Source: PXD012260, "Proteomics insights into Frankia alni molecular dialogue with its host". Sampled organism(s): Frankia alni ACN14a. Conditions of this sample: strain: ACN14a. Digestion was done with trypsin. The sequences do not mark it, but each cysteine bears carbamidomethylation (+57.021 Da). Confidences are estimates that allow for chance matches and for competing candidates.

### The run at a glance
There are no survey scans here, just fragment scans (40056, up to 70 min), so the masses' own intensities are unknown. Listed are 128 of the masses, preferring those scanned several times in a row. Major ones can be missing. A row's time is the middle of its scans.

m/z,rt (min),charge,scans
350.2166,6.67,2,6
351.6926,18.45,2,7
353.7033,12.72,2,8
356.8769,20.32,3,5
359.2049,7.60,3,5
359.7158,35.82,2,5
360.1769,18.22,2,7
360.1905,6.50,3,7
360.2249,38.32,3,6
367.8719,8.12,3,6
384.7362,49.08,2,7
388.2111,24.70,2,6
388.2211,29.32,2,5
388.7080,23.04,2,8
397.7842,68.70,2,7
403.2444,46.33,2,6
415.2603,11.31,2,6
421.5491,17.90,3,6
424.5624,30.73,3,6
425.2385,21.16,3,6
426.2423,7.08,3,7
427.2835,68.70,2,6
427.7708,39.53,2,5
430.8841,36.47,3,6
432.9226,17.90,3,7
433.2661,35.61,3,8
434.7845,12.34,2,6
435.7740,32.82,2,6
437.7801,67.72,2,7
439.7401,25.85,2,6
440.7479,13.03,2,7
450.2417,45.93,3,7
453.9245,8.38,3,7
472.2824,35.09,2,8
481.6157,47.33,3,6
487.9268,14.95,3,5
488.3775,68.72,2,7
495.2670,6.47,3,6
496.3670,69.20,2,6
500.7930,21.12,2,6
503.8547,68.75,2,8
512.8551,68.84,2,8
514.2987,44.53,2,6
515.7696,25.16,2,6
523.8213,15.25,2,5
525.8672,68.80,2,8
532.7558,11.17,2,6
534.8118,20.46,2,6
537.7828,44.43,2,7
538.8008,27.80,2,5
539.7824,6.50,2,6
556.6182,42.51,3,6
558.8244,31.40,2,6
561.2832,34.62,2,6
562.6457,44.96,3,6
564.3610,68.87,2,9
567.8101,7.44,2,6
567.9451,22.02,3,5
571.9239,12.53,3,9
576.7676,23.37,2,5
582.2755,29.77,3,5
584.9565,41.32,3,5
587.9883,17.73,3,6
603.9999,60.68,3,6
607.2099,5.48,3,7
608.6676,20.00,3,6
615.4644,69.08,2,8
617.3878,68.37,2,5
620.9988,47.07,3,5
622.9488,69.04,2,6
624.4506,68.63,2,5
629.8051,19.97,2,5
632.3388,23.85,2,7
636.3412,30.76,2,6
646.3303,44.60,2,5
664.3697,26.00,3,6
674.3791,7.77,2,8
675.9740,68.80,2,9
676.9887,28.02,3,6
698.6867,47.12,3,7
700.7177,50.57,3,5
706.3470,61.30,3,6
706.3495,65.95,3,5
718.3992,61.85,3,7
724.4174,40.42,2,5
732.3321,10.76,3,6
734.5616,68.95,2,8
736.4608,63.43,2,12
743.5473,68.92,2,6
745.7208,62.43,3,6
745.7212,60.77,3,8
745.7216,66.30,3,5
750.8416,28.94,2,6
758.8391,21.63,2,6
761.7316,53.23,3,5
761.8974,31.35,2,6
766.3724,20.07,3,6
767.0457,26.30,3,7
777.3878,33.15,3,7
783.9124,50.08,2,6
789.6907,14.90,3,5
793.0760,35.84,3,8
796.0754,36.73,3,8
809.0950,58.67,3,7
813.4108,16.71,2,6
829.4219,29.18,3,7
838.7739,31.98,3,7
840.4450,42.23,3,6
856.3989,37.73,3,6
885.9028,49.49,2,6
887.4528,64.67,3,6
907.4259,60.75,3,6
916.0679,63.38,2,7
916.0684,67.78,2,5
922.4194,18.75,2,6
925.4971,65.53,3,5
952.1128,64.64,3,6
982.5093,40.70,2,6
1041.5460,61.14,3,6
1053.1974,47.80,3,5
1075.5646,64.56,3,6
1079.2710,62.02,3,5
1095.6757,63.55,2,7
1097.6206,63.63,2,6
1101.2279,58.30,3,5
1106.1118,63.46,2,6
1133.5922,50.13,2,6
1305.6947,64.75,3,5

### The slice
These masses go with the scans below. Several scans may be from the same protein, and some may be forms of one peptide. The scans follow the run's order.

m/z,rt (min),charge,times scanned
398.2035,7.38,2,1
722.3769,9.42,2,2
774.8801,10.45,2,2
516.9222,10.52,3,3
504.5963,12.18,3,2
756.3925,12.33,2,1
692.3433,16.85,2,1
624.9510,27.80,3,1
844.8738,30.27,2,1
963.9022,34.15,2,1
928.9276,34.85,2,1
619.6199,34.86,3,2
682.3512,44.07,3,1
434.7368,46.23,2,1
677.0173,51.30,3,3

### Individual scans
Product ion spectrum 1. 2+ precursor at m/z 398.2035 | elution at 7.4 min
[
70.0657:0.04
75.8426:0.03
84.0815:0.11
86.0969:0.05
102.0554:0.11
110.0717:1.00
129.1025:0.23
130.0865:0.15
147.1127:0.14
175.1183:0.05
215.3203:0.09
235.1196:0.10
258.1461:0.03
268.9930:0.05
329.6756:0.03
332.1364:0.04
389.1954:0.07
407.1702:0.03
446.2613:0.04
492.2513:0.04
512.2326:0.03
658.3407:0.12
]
What each peak is: {"y1 +K": 147.1127, "y4 +GLE": 446.2613, "y6 +PD": 658.3407, "y6^2": 329.6756, "b2 +HP": 235.1196, "b4 +DG": 407.1702, "y1-H2O": 129.1025, "y1-NH3": 130.0865, "y2-H2O": 258.1461, "b3-H2O": 332.1364, "prec-H2O^2": 389.1954, "internal PDGLE": 512.2326, "imm. P": 70.0657, "imm. K-NH3": 84.0815, "imm. L/I": 86.0969, "imm. E": 102.0554, "imm. H": 110.0717}
Assignment: HPDGLEK [0.99]
Protein: NADH-quinone oxidoreductase subunit I (nuoI, Q0RRW0)

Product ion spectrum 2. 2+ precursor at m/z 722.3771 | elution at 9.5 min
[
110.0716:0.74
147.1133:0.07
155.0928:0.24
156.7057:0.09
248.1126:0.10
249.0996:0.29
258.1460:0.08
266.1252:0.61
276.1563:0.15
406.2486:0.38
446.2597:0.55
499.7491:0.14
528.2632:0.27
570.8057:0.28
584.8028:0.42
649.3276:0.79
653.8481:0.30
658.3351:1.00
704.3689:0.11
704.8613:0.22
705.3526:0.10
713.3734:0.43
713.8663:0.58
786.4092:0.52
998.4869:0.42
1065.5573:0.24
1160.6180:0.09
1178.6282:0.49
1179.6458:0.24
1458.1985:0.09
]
Compared with scan 1, the neutral mass is about 648.35 Da heavier. The peaks in common include scan 1's y1, y4 and y6. Moved by the same mass, divided by the ion's charge: scan 1's y6^2 to 653.8481 (y11^2 here).
What each peak is: {"y1 +K": 147.1133, "y2 +E": 276.1563, "y4 +GL": 446.2597, "y6 +PD": 658.3351, "y9 +NRH": 1065.5573, "y10 +L": 1178.6282, "y11^2 +Q": 653.8481, "b2 +HQ": 266.1252, "b6": 786.4092, "b8 +PD": 998.4869, "b8^2": 499.7491, "b9^2 +G": 528.2632, "b10^2 +L": 584.8028, "b11^2 +E": 649.3276, "y2-H2O": 258.1460, "y10-H2O": 1160.6180, "b2-H2O": 248.1126, "b2-NH3": 249.0996, "prec-H2O^2": 713.3734, "prec-NH3^2": 713.8663, "imm. H": 110.0716}
Assignment: HQLNRHPDGLEK [0.99]
Protein: NADH-quinone oxidoreductase subunit I (nuoI, Q0RRW0)

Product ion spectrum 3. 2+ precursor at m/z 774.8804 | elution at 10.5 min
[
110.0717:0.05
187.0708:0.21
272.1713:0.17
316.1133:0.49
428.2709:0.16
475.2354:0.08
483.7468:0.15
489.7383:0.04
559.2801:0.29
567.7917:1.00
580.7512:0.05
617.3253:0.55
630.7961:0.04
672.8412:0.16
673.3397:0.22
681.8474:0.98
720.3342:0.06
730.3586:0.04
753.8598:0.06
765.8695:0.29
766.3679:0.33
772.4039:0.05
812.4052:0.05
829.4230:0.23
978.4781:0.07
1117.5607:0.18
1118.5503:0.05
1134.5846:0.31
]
What each peak is: {"y2 +PR": 272.1713, "y3 +R": 428.2709, "y7": 772.4039, "y8 +G": 829.4230, "y9^2 +H": 483.7468, "y11 +PA": 1134.5846, "y11^2": 567.7917, "y12^2 +V": 617.3253, "y13^2 +E": 681.8474, "b2 +AD": 187.0708, "b3 +E": 316.1133, "b7": 720.3342, "y8-NH3": 812.4052, "y9-NH3^2": 475.2354, "y11-NH3^2": 559.2801, "y13-H2O^2": 672.8412, "y13-NH3^2": 673.3397, "y14-H2O^2": 730.3586, "prec-H2O^2": 765.8695, "prec-NH3^2": 766.3679, "imm. H": 110.0717}
Assignment: ADEVPAHGAGSERPR [0.99]
Protein: NADH-quinone oxidoreductase subunit I (nuoI, Q0RRW0)

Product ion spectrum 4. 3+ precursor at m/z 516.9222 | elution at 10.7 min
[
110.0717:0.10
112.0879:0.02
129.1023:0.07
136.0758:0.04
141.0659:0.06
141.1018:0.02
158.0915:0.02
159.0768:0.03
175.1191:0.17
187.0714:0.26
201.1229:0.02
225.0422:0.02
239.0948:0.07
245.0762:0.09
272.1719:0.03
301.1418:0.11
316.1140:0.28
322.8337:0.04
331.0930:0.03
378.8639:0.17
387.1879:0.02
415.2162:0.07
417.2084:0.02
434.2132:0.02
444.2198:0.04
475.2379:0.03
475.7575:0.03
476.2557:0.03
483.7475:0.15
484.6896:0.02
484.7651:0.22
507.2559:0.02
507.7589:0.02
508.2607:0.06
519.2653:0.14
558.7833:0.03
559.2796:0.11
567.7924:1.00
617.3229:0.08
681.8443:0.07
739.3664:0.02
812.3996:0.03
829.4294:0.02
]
Same neutral mass as scan 3, at another charge and at about the same time. Shared peaks include scan 3's b2, b3, y2, y8, y9^2, y11^2, y12^2 and y13^2.
What each peak is: {"y1 +R": 175.1191, "y2 +P": 272.1719, "y8": 829.4294, "y8^2": 415.2162, "y9^2 +H": 483.7475, "y10^2 +A": 519.2653, "y11^2 +P": 567.7924, "y12^2 +V": 617.3229, "y13^2 +E": 681.8443, "y14^2 +D": 739.3664, "b2 +AD": 187.0714, "b3 +E": 316.1140, "y1-NH3": 158.0915, "y8-NH3": 812.3996, "y9-NH3^2": 475.2379, "y11-H2O^2": 558.7833, "y11-NH3^2": 559.2796, "a2": 159.0768, "internal DE": 245.0762, "internal PAHGA": 434.2132, "imm. H": 110.0717, "imm. R-NH3": 112.0879}
Assignment: ADEVPAHGAGSERPR [0.99]
Protein: NADH-quinone oxidoreductase subunit I (nuoI, Q0RRW0)

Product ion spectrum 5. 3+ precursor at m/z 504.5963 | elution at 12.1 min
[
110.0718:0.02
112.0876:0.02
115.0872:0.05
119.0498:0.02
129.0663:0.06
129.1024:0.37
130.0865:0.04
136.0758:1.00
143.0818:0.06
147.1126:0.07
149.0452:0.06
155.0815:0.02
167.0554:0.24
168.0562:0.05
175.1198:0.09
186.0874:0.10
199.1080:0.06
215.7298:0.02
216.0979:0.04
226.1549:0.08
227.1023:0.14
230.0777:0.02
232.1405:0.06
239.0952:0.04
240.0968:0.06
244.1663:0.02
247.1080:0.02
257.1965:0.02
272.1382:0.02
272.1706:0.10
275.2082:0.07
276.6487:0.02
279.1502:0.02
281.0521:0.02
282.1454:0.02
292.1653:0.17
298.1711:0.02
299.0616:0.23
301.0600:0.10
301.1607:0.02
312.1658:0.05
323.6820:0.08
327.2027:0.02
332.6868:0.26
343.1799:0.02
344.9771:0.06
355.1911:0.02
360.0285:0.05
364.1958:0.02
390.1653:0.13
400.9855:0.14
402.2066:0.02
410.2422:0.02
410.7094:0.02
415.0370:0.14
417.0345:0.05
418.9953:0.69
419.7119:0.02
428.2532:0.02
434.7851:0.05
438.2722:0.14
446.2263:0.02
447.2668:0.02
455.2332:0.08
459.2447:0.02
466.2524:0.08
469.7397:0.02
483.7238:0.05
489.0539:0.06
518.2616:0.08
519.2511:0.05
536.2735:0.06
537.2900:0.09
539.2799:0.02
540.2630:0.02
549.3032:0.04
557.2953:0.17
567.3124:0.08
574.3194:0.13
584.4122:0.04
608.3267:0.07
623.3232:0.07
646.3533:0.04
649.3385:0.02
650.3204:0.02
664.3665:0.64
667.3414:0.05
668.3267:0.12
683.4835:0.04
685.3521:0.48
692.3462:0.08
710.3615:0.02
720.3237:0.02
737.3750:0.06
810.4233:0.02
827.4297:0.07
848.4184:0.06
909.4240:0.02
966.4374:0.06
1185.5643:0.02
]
What each peak is: {"y1 +K": 147.1126, "y2 +K": 275.2082, "y3 +Y": 438.2722, "y4 +E": 567.3124, "y5 +P": 664.3665, "y5^2": 332.6868, "y6 +Y": 827.4297, "y11^2": 692.3462, "b2 +KP": 226.1549, "b3 +T": 327.2027, "b4 +T": 428.2532, "b5 +E": 557.2953, "b5^2": 279.1502, "b6 +Q": 685.3521, "b6^2": 343.1799, "b7 +Y": 848.4184, "y1-H2O": 129.1024, "y1-NH3": 130.0865, "y2-H2O": 257.1965, "y4-H2O": 549.3032, "y5-H2O": 646.3533, "y5-H2O^2": 323.6820, "y7-NH3^2": 469.7397, "b4-H2O": 410.2422, "b5-H2O": 539.2799, "b5-NH3": 540.2630, "b6-H2O": 667.3414, "b6-NH3": 668.3267, "internal PT": 199.1080, "internal PE": 227.1023, "internal YK": 292.1653, "internal YPE": 390.1653, "internal PEYK": 518.2616, "internal PTTEQY": 720.3237, "imm. Y": 136.0758}
Assignment: KPTTEQYPEYKK [0.99]
Protein: NADH-quinone oxidoreductase subunit I (nuoI, Q0RRW0)

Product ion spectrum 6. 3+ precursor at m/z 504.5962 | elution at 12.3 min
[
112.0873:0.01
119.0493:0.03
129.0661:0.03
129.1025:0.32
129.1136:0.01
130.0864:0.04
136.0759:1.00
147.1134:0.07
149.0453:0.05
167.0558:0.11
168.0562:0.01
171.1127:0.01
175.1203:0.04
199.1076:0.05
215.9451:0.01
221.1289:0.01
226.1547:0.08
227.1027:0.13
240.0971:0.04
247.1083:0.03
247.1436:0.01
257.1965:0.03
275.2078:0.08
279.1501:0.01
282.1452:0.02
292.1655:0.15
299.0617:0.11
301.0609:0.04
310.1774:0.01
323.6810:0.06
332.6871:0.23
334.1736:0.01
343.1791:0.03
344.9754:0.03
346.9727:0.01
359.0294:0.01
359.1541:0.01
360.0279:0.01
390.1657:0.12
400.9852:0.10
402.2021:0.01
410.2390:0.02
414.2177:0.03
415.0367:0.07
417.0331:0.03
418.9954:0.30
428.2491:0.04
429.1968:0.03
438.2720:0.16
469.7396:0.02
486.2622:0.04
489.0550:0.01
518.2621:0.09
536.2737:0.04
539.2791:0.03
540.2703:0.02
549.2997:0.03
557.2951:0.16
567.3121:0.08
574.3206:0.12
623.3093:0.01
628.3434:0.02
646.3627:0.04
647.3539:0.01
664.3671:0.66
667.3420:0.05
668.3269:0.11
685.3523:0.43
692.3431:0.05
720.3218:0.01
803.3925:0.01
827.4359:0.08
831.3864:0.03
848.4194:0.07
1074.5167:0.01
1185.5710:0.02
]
The same precursor as scan 5 and at about the same time. Recurring here: that scan's y1, y2, y3, y4, y5, y5^2, y6 and y11^2.
What each peak is: {"y1 +K": 147.1134, "y2 +K": 275.2078, "y3 +Y": 438.2720, "y4 +E": 567.3121, "y5 +P": 664.3671, "y5^2": 332.6871, "y6 +Y": 827.4359, "y6^2": 414.2177, "y9 +TEQ": 1185.5710, "y11^2 +PT": 692.3431, "b2 +KP": 226.1547, "b4 +TT": 428.2491, "b5 +E": 557.2951, "b5^2": 279.1501, "b6 +Q": 685.3523, "b6^2": 343.1791, "b7 +Y": 848.4194, "b9 +PE": 1074.5167, "y1-H2O": 129.1025, "y1-NH3": 130.0864, "y2-H2O": 257.1965, "y4-H2O": 549.2997, "y5-H2O": 646.3627, "y5-H2O^2": 323.6810, "y7-NH3^2": 469.7396, "b3-NH3": 310.1774, "b4-H2O": 410.2390, "b5-H2O": 539.2791, "b5-NH3": 540.2703, "b6-H2O": 667.3420, "b6-NH3": 668.3269, "b6-H2O^2": 334.1736, "b7-NH3": 831.3864, "internal PT-CO": 171.1127, "internal PT": 199.1076, "internal PE": 227.1027, "internal YK": 292.1655, "internal TEQ": 359.1541, "internal YPE": 390.1657, "internal PTTE": 429.1968, "internal PEYK": 518.2621, "internal PTTEQY": 720.3218, "imm. Y": 136.0759}
Assignment: KPTTEQYPEYKK [0.99]
Protein: NADH-quinone oxidoreductase subunit I (nuoI, Q0RRW0)

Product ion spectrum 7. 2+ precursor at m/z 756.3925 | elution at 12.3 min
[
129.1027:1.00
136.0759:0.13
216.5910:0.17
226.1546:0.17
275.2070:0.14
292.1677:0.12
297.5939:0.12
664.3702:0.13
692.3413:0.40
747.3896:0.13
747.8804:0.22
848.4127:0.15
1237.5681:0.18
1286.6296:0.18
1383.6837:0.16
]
Same neutral mass as scan 5, in a different charge state and at about the same time. The peaks in common include that scan's b2, b7, y2, y5 and y11^2.
What each peak is: {"y2 +KK": 275.2070, "y5 +PEY": 664.3702, "y10": 1286.6296, "y11 +P": 1383.6837, "y11^2": 692.3413, "b2 +KP": 226.1546, "b7": 848.4127, "b10 +PEY": 1237.5681, "y1-H2O": 129.1027, "prec-H2O^2": 747.3896, "prec-NH3^2": 747.8804, "internal YK": 292.1677, "imm. Y": 136.0759}
Assignment: KPTTEQYPEYKK [0.90]
Protein: NADH-quinone oxidoreductase subunit I (nuoI, Q0RRW0)

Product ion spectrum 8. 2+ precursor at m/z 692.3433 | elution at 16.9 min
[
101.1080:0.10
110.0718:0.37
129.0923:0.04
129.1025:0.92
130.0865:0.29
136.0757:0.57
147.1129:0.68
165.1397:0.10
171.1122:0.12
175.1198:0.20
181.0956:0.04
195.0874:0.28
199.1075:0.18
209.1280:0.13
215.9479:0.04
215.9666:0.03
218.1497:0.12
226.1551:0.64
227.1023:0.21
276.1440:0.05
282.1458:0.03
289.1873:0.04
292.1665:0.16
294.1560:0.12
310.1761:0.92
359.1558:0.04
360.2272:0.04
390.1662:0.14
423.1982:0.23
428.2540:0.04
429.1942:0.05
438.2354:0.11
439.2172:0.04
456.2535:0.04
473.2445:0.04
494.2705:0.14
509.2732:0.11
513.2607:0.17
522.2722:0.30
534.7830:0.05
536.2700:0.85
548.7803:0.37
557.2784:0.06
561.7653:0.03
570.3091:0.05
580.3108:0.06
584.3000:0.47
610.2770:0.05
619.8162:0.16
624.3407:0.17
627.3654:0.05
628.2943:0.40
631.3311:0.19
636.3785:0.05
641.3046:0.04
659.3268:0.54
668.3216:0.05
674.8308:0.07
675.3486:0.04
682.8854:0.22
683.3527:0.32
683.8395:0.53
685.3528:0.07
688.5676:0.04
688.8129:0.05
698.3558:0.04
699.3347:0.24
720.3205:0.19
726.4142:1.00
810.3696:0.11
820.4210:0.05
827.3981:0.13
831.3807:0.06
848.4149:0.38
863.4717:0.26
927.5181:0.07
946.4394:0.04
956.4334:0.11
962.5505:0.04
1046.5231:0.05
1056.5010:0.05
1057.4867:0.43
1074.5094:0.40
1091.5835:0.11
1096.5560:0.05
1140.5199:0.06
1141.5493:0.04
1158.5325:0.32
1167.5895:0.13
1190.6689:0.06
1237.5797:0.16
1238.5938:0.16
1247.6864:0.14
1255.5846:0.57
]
Relative to scan 6, the neutral mass is about 128.09 Da lighter. The peaks in common include that scan's b2, b4, b6, b7, b9 and y1. Shifted by that mass: scan 6's y3 to 310.1761 (y2 here), y4 to 439.2172 (y3 here), y5 to 536.2700 (y4 here), y6 to 699.3347 (y5 here), y9 to 1057.4867 (y8 here).
What each peak is: {"y1 +K": 147.1129, "y2 +Y": 310.1761, "y3 +E": 439.2172, "y4 +P": 536.2700, "y5 +Y": 699.3347, "y6 +Q": 827.3981, "y7 +E": 956.4334, "y8 +T": 1057.4867, "y9 +T": 1158.5325, "y10 +P": 1255.5846, "y10^2": 628.2943, "b2 +KP": 226.1551, "b4 +TT": 428.2540, "b6 +EQ": 685.3528, "b7 +Y": 848.4149, "b8^2 +P": 473.2445, "b9 +E": 1074.5094, "b10 +Y": 1237.5797, "y1-H2O": 129.1025, "y1-NH3": 130.0865, "y2-H2O": 292.1665, "y6-NH3": 810.3696, "y9-H2O": 1140.5199, "b2-NH3": 209.1280, "b6-NH3": 668.3216, "b7-NH3": 831.3807, "b9-H2O": 1056.5010, "b10-H2O^2": 610.2770, "a1": 101.1080, "a7": 820.4210, "prec-NH3^2": 683.8395, "internal PT-CO": 171.1122, "internal PT-H2O": 181.0956, "internal PT": 199.1075, "internal PE": 227.1023, "internal TEQ": 359.1558, "internal YPE": 390.1662, "internal PTTEQY": 720.3205, "imm. Y": 136.0757, "b10+i": 1238.5938}
Assignment: KPTTEQYPEYK [0.99]
Protein: NADH-quinone oxidoreductase subunit I (nuoI, Q0RRW0)

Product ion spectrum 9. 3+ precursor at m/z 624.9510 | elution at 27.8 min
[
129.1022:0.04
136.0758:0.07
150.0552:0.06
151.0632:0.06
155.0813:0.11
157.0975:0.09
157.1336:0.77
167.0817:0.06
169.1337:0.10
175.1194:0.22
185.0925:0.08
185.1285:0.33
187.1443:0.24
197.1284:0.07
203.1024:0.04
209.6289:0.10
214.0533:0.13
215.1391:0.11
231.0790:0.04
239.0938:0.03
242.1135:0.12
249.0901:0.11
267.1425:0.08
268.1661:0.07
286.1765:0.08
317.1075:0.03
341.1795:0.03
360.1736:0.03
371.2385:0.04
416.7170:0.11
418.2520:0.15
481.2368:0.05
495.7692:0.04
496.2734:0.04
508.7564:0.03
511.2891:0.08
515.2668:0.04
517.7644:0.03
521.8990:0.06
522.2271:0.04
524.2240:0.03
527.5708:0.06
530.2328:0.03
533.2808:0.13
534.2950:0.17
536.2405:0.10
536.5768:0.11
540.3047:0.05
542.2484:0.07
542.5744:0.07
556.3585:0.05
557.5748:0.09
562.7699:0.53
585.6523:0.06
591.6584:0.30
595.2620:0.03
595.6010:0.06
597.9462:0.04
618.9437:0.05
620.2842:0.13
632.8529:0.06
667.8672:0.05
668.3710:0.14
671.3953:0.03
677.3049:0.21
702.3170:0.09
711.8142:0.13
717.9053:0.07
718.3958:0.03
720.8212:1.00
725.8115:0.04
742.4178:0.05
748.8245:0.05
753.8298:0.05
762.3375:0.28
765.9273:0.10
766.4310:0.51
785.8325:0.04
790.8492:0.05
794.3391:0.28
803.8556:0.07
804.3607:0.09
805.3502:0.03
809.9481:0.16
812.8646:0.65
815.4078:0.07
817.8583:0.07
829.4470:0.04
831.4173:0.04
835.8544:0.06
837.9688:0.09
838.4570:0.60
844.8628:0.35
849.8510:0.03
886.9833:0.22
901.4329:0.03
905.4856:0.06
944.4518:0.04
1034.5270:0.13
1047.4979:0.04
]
What each peak is: {"y1 +R": 175.1194, "y3 +SR": 418.2520, "y3^2": 209.6289, "y4 +D": 533.2808, "y4^2": 267.1425, "y6^2 +AD": 360.1736, "y7^2 +L": 416.7170, "y8^2 +E": 481.2368, "y9^2 +Y": 562.7699, "y10^2 +D": 620.2842, "y11^2 +N": 677.3049, "y12^2 +S": 720.8212, "y13^2 +M(+15.99)": 794.3391, "y14^2 +T": 844.8628, "b2 +AL": 185.1285, "b3 +T": 286.1765, "y4-H2O": 515.2668, "y6-NH3": 702.3170, "y7-NH3": 815.4078, "y8-NH3": 944.4518, "y12-H2O^2": 711.8142, "y13-CH4SO^2": 762.3375, "y13-NH3^2": 785.8325, "y14-CH4SO^2": 812.8646, "y14-H2O^2": 835.8544, "b3-H2O": 268.1661, "a2": 157.1336, "prec-H2O^3": 618.9437, "internal LT-CO": 187.1443, "internal LT-H2O": 197.1284, "internal LT": 215.1391, "internal TM(+15.99)-H2O": 231.0790, "internal TM(+15.99)": 249.0901, "internal SND": 317.1075, "imm. Y": 136.0758}
Assignment: ALTM(+15.99)SNDYELADDSRR [0.99]
Protein: NADH-quinone oxidoreductase subunit I (nuoI, Q0RRW0)

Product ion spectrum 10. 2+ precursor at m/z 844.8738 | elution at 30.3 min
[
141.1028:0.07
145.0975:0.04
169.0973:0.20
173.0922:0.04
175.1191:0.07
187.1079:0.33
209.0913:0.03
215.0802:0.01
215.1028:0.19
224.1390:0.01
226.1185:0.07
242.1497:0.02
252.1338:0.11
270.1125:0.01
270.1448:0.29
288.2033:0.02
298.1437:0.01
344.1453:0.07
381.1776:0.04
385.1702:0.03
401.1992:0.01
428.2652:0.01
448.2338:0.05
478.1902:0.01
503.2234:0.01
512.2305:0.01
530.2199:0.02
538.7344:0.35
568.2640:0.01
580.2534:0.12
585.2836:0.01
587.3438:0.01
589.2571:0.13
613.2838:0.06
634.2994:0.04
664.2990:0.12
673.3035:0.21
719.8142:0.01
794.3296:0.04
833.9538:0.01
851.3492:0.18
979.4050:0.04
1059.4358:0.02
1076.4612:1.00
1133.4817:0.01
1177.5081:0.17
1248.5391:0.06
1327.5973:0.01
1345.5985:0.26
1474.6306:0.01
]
What each peak is: {"y1 +R": 175.1191, "y2 +L": 288.2033, "y3 +C": 448.2338, "y5 +GE": 634.2994, "y6 +C": 794.3296, "y7 +G": 851.3492, "y8 +Q": 979.4050, "y9 +P": 1076.4612, "y9^2": 538.7344, "y10 +T": 1177.5081, "y10^2": 589.2571, "y11 +A": 1248.5391, "y12 +P": 1345.5985, "y12^2": 673.3035, "y13 +E": 1474.6306, "b2 +DV": 215.1028, "b3 +E": 344.1453, "b5 +PA": 512.2305, "b6 +T": 613.2838, "y9-NH3": 1059.4358, "y9-NH3^2": 530.2199, "y10-H2O^2": 580.2534, "y12-H2O": 1327.5973, "y12-H2O^2": 664.2990, "a2": 187.1079, "a6": 585.2836, "internal PA-CO": 141.1028, "internal AT-CO": 145.0975, "internal PA": 169.0973, "internal AT": 173.0922, "internal PQ": 226.1185, "internal PAT-H2O": 252.1338, "internal PAT": 270.1448}
Assignment: DVEPATPQGCGECLR [0.99]
Protein: UBP-type domain-containing protein (FRAAL4285, Q0RHU6)

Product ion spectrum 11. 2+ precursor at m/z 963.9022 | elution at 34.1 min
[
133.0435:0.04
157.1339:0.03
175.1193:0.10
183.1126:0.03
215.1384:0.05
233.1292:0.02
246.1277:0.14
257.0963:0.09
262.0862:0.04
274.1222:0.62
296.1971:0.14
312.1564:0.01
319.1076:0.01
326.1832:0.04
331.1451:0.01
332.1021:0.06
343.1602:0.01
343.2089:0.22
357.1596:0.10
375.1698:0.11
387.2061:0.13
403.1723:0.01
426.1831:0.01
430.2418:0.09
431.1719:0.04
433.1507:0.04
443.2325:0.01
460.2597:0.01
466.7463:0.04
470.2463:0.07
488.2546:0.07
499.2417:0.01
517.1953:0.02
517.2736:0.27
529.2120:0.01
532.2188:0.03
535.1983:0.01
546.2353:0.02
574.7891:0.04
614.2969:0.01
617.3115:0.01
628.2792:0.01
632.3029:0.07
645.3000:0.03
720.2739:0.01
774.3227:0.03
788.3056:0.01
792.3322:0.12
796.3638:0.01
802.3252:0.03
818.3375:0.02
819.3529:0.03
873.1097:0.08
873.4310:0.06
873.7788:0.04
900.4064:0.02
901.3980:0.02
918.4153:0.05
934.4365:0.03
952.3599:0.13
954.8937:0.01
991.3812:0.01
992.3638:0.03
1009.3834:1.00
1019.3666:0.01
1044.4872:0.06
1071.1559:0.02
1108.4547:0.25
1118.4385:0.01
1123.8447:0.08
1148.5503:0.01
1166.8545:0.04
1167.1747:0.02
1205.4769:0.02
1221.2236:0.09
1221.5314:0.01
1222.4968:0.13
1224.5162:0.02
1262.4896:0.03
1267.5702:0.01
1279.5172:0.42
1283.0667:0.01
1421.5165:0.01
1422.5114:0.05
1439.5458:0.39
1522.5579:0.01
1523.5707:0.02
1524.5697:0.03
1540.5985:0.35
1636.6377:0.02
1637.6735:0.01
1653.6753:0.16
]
What each peak is: {"y1 +R": 175.1193, "y3 +PA": 343.2089, "y4 +S": 430.2418, "y5 +S": 517.2736, "y6 +D": 632.3029, "y7 +C": 792.3322, "y8 +C": 952.3599, "y9 +G": 1009.3834, "y10 +V": 1108.4547, "y11 +N": 1222.4968, "y12 +G": 1279.5172, "y13 +C": 1439.5458, "y13^2": 720.2739, "y14 +T": 1540.5985, "y15 +L": 1653.6753, "b2 +LC": 274.1222, "b3 +L": 387.2061, "b4 +T": 488.2546, "b7 +CGN": 819.3529, "b8 +V": 918.4153, "y3-NH3": 326.1832, "y7-H2O": 774.3227, "y9-H2O": 991.3812, "y9-NH3": 992.3638, "y11-NH3": 1205.4769, "y12-NH3": 1262.4896, "y13-NH3": 1422.5114, "y14-NH3": 1523.5707, "y15-H2O^2": 818.3375, "b4-H2O": 470.2463, "b7-NH3": 802.3252, "b8-H2O": 900.4064, "b8-NH3": 901.3980, "b10-NH3": 1118.4385, "a2": 246.1277, "a4": 460.2597, "prec-H2O^2": 954.8937, "internal LT": 215.1384, "internal TC": 262.0862, "internal TCG": 319.1076, "internal CGN": 332.1021, "internal SSPA": 343.1602, "internal CLT-H2O": 357.1596, "internal CLT": 375.1698, "internal CGNV": 431.1719, "internal TCGN": 433.1507, "internal CLTC": 535.1983, "imm. C(cam)": 133.0435, "y14-NH3+i": 1524.5697}
Assignment: LCLTCGNVGCCDSSPAR [0.99]
Protein: UBP-type domain-containing protein (FRAAL4285, Q0RHU6)

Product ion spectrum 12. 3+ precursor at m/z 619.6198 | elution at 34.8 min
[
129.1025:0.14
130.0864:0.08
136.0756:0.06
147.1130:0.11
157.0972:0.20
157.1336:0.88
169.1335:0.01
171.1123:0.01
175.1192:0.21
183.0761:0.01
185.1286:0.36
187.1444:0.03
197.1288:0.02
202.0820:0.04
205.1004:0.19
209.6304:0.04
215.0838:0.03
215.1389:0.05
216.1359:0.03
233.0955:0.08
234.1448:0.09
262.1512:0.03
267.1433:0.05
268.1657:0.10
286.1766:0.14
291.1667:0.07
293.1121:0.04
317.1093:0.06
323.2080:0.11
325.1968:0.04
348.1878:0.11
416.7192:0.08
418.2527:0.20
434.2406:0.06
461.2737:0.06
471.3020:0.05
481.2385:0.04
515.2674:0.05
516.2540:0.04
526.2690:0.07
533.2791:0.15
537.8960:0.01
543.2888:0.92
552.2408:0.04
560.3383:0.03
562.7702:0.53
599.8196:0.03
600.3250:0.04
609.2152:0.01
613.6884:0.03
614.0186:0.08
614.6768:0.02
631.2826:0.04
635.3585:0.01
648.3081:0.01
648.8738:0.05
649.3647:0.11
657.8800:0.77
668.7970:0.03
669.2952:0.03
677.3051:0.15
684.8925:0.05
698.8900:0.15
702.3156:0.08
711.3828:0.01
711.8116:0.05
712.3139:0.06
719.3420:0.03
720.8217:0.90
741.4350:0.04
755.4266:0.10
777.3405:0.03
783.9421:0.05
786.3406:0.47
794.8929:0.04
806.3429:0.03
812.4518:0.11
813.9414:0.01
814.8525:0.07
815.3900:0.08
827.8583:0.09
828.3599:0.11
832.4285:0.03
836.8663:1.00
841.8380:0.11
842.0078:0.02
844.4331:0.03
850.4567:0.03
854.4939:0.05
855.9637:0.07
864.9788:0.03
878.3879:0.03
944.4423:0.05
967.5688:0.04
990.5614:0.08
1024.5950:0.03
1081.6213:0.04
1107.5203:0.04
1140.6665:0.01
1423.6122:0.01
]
Compared with scan 9, this peptide measures about 15.99 Da lighter. The peaks in common include that scan's y3^2, y4, y4^2, y7^2, y8^2, y9^2, y11^2 and y12^2. Moved by the same mass, divided by the ion's charge: that scan's y13^2 to 786.3406, y14^2 to 836.8663.
What each peak is: {"y1 +R": 175.1192, "y3 +SR": 418.2527, "y3^2": 209.6304, "y4 +D": 533.2791, "y4^2": 267.1433, "y5 +D": 648.3081, "y6 +A": 719.3420, "y7 +L": 832.4285, "y7^2": 416.7192, "y8^2 +E": 481.2385, "y9^2 +Y": 562.7702, "y11^2 +ND": 677.3051, "y12^2 +S": 720.8217, "y13^2 +M": 786.3406, "y14^2 +T": 836.8663, "b2 +AL": 185.1286, "b3 +T": 286.1766, "y4-H2O": 515.2674, "y4-NH3": 516.2540, "y5-NH3": 631.2826, "y6-NH3": 702.3156, "y8-NH3": 944.4423, "y11-NH3^2": 668.7970, "y12-NH3": 1423.6122, "y12-H2O^2": 711.8116, "y12-NH3^2": 712.3139, "y13-H2O^2": 777.3405, "y14-H2O^2": 827.8583, "y14-NH3^2": 828.3599, "b3-H2O": 268.1657, "a2": 157.1336, "internal LT-CO": 187.1444, "internal LT-H2O": 197.1288, "internal SN": 202.0820, "internal TM-CO": 205.1004, "internal TM-H2O": 215.0838, "internal LT": 215.1389, "internal TM": 233.0955, "internal YE": 293.1121, "internal SND": 317.1093, "imm. Y": 136.0756, "y11-NH3^2+i": 669.2952}
Assignment: ALTMSNDYELADDSRR [0.99]
Protein: NADH-quinone oxidoreductase subunit I (nuoI, Q0RRW0)
Probable co-eluting peptide: RLSADPARPYAVVLGGSK [z=3] - y1 147.1130, y2 234.1448, y3 291.1667, y4 348.1878, y5 461.2737, b5 543.2888, y6 560.3383, b7 711.3828, y10 990.5614

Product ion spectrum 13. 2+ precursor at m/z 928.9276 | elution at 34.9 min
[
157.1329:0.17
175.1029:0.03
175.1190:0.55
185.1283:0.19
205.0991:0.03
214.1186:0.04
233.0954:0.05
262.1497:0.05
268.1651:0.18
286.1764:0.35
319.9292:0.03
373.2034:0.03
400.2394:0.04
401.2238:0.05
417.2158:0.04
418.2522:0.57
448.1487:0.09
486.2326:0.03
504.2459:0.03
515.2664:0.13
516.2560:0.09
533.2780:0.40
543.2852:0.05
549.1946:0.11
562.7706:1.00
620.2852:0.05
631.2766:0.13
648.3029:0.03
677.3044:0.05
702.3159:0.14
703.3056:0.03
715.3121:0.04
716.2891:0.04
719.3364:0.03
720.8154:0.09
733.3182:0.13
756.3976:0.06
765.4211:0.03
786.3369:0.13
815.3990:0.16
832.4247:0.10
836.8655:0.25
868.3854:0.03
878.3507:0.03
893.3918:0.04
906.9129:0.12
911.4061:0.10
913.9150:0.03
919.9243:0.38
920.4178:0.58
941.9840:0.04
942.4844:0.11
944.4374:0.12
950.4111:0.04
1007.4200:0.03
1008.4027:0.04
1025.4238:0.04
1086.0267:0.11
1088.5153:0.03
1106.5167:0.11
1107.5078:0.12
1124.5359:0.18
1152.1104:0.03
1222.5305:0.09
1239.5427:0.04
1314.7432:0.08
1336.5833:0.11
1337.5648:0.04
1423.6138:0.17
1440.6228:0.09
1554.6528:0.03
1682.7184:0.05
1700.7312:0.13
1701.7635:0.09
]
The same neutral mass as scan 12, in a different charge state and at about the same time. Shared peaks include scan 12's y5, y6, y7, y9^2, y11^2, y12^2, y13^2 and y14^2.
What each peak is: {"y1 +R": 175.1190, "y3 +SR": 418.2522, "y4 +D": 533.2780, "y5 +D": 648.3029, "y6 +A": 719.3364, "y7 +L": 832.4247, "y9 +YE": 1124.5359, "y9^2": 562.7706, "y10 +D": 1239.5427, "y10^2": 620.2852, "y11^2 +N": 677.3044, "y12 +S": 1440.6228, "y12^2": 720.8154, "y13^2 +M": 786.3369, "y14^2 +T": 836.8655, "y15^2 +L": 893.3918, "b2 +AL": 185.1283, "b3 +T": 286.1764, "b4 +M": 417.2158, "b5 +S": 504.2459, "b7 +ND": 733.3182, "b9 +YE": 1025.4238, "b15": 1682.7184, "y3-H2O": 400.2394, "y3-NH3": 401.2238, "y4-H2O": 515.2664, "y4-NH3": 516.2560, "y5-NH3": 631.2766, "y6-NH3": 702.3159, "y7-NH3": 815.3990, "y8-NH3": 944.4374, "y9-H2O": 1106.5167, "y9-NH3": 1107.5078, "y10-NH3": 1222.5305, "y11-NH3": 1336.5833, "y12-NH3": 1423.6138, "y13-NH3": 1554.6528, "b3-H2O": 268.1651, "b5-H2O": 486.2326, "b7-H2O": 715.3121, "b7-NH3": 716.2891, "b9-H2O": 1007.4200, "b9-NH3": 1008.4027, "a2": 157.1329, "prec-H2O^2": 919.9243, "prec-NH3^2": 920.4178, "internal TM-CO": 205.0991, "internal TM": 233.0954, "internal MSND": 448.1487}
Assignment: ALTMSNDYELADDSRR [0.99]
Protein: NADH-quinone oxidoreductase subunit I (nuoI, Q0RRW0)

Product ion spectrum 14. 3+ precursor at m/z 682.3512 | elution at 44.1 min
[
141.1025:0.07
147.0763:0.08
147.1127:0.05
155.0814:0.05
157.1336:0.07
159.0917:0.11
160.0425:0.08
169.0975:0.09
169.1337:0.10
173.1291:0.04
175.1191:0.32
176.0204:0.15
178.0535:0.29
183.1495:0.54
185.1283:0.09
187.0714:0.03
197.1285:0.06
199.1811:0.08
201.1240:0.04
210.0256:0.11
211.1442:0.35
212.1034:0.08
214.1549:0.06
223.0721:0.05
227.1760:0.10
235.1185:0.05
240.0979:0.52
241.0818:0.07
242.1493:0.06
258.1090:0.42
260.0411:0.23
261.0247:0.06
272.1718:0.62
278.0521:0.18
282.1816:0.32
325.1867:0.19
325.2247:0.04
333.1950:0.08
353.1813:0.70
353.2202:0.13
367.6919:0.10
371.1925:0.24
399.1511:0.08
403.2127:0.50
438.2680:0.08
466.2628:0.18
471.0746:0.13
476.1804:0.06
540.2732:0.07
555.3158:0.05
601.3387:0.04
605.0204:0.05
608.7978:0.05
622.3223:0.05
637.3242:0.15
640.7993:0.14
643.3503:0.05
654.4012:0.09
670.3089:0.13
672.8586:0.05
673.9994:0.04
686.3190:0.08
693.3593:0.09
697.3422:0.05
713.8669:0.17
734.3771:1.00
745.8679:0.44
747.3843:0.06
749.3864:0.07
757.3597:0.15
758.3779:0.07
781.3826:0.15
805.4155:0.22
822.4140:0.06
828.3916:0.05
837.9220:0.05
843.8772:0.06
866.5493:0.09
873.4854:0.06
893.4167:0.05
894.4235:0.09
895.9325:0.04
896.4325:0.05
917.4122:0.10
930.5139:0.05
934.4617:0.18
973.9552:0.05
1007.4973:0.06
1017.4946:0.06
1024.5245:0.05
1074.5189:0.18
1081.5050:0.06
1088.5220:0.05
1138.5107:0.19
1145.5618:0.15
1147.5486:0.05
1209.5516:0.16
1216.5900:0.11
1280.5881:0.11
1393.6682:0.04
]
What each peak is: {"y1 +R": 175.1191, "y3 +PM": 403.2127, "y4 +H": 540.2732, "y5 +P": 637.3242, "y6 +P": 734.3771, "y6^2": 367.6919, "y7 +A": 805.4155, "y8 +E": 934.4617, "y9 +M(+15.99)": 1081.5050, "y10 +G": 1138.5107, "y11 +A": 1209.5516, "y12 +A": 1280.5881, "y12^2": 640.7993, "y13 +L": 1393.6682, "y13^2": 697.3422, "y14^2 +P": 745.8679, "y15^2 +A": 781.3826, "y16^2 +L": 837.9220, "b2 +EQ": 258.1090, "b3 +L": 371.1925, "b5 +LA": 555.3158, "y9-CH4SO": 1017.4946, "y10-CH4SO": 1074.5189, "y12-CH4SO": 1216.5900, "y12-CH4SO^2": 608.7978, "y14-CH4SO^2": 713.8669, "y15-CH4SO^2": 749.3864, "b2-H2O": 240.0979, "b2-NH3": 241.0818, "b3-H2O": 353.1813, "b4-H2O": 466.2628, "internal AP-CO": 141.1025, "internal LA-CO": 157.1336, "internal AP": 169.0975, "internal PL-CO": 183.1495, "internal LA": 185.1283, "internal LL-CO": 199.1811, "internal PL": 211.1442, "internal QL-CO": 214.1549, "internal LL": 227.1760, "internal PH": 235.1185, "internal QL": 242.1493, "internal LAP": 282.1816, "internal APLA": 353.2202}
Assignment: EQLLAPLAAGM(+15.99)EAPPHPMR [0.99]
Protein: NADH-quinone oxidoreductase subunit I (nuoI, Q0RRW0)

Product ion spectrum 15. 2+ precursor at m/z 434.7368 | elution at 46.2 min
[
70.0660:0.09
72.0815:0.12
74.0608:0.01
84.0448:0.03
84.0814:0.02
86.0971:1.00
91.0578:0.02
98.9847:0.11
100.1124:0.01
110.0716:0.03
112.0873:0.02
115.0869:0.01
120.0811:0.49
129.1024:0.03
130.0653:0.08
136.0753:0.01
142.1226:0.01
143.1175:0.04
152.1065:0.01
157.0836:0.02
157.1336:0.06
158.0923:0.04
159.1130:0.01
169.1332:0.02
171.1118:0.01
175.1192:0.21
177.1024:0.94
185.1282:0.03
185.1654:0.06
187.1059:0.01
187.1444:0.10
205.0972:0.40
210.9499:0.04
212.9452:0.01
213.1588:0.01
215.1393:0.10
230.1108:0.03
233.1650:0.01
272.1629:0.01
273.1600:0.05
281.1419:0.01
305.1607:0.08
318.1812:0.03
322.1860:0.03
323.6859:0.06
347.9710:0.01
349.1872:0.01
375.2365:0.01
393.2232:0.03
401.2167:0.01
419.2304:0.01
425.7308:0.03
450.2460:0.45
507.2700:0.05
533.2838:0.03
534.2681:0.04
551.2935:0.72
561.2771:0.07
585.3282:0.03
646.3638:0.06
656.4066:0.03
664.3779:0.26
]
What each peak is: {"y1 +R": 175.1192, "y2 +F": 322.1860, "y3 +A": 393.2232, "y4 +G": 450.2460, "y5 +T": 551.2935, "y6 +L": 664.3779, "b2 +GF": 205.0972, "b3 +L": 318.1812, "b4 +T": 419.2304, "y1-NH3": 158.0923, "y2-NH3": 305.1607, "y5-H2O": 533.2838, "y5-NH3": 534.2681, "y6-H2O": 646.3638, "y6-H2O^2": 323.6859, "b4-H2O": 401.2167, "a2": 177.1024, "prec-H2O^2": 425.7308, "internal LT-CO": 187.1444, "internal LT": 215.1393, "internal LTG": 272.1629, "imm. T": 74.0608, "imm. L/I": 86.0971, "imm. R-NH3": 112.0873, "imm. F": 120.0811}
Assignment: GFLTGAFR [0.99]
Protein: Aldo/keto reductase (FRAAL2328, Q0RNB2)

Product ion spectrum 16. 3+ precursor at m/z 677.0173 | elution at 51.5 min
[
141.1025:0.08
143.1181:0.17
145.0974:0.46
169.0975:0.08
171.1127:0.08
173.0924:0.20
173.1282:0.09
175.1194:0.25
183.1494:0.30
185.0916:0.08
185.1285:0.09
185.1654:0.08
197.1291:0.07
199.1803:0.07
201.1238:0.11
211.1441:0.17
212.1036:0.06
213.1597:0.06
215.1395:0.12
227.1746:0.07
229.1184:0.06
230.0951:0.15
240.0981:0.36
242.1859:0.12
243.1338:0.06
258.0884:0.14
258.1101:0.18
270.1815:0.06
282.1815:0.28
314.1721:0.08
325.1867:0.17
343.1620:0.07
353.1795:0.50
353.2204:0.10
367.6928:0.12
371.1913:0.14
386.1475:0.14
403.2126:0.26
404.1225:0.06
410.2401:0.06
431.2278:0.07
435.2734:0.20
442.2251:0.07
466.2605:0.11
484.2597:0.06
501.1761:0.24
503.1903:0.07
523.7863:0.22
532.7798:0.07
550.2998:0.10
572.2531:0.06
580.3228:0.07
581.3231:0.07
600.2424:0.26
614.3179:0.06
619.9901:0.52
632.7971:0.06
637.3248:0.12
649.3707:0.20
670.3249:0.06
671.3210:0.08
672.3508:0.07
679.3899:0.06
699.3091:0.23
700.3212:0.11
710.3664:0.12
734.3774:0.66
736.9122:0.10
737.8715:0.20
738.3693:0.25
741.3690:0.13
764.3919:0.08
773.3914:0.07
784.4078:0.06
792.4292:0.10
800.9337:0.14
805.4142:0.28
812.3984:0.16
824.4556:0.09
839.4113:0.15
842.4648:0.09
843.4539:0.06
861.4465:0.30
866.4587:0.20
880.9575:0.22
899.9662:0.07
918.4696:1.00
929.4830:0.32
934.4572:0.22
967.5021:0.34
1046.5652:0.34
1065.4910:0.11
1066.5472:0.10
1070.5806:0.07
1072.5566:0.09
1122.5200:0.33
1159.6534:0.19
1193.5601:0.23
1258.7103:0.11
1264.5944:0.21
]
Against scan 14, the neutral mass is about 16.00 Da lighter. The peaks in common include that scan's b3, y1, y3, y5, y6, y6^2, y7 and y8. Moved by the same mass, divided by the ion's charge: scan 14's y9 to 1065.4910, y10 to 1122.5200, y11 to 1193.5601, y12 to 1264.5944, y12^2 to 632.7971.
What each peak is: {"y1 +R": 175.1194, "y3 +PM": 403.2126, "y5 +PH": 637.3248, "y6 +P": 734.3774, "y6^2": 367.6928, "y7 +A": 805.4142, "y8 +E": 934.4572, "y9 +M": 1065.4910, "y10 +G": 1122.5200, "y11 +A": 1193.5601, "y12 +A": 1264.5944, "y12^2": 632.7971, "y14^2 +PL": 737.8715, "y15^2 +A": 773.3914, "b2 +EQ": 258.1101, "b3 +L": 371.1913, "b2-H2O": 240.0981, "b3-H2O": 353.1795, "internal LAP": 282.1815, "internal APLA": 353.2204, "internal PLAAG": 410.2401, "y14^2+i": 738.3693}
Assignment: EQLLAPLAAGMEAPPHPMR [0.99]
Protein: NADH-quinone oxidoreductase subunit I (nuoI, Q0RRW0)

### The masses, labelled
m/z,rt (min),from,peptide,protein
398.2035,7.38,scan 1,HPDGLEK,nuoI
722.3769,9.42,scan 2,HQLNRHPDGLEK,nuoI
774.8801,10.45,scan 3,ADEVPAHGAGSERPR,nuoI
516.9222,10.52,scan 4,ADEVPAHGAGSERPR,nuoI
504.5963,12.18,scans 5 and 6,KPTTEQYPEYKK,nuoI
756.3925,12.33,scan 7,KPTTEQYPEYKK,nuoI
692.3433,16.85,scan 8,KPTTEQYPEYK,nuoI
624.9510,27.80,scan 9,ALTM(+15.99)SNDYELADDSRR,nuoI
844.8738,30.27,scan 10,DVEPATPQGCGECLR,UBP-type domain-containing protein (Q0RHU6)
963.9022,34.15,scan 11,LCLTCGNVGCCDSSPAR,UBP-type domain-containing protein (Q0RHU6)
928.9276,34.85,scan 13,ALTMSNDYELADDSRR,nuoI
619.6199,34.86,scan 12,ALTMSNDYELADDSRR,nuoI
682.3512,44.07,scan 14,EQLLAPLAAGM(+15.99)EAPPHPMR,nuoI
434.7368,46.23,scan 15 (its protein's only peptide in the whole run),GFLTGAFR,Aldo/keto reductase (Q0RNB2) (rests on one peptide)
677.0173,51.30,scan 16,EQLLAPLAAGMEAPPHPMR,nuoI

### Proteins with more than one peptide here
- Scans 1, 2, 3, 4, 5, 6, 7, 8, 9, 12, 13, 14 and 16: 7 peptides of NADH-quinone oxidoreductase subunit I (nuoI, Q0RRW0). These scans cover residues 20-31, 41-52, 112-127, 134-152 and 206-220 of its 220 residues.
- Scans 10 and 11: 2 peptides of UBP-type domain-containing protein (FRAAL4285, Q0RHU6). These scans cover residues 14-28 and 38-54 of its 87 residues.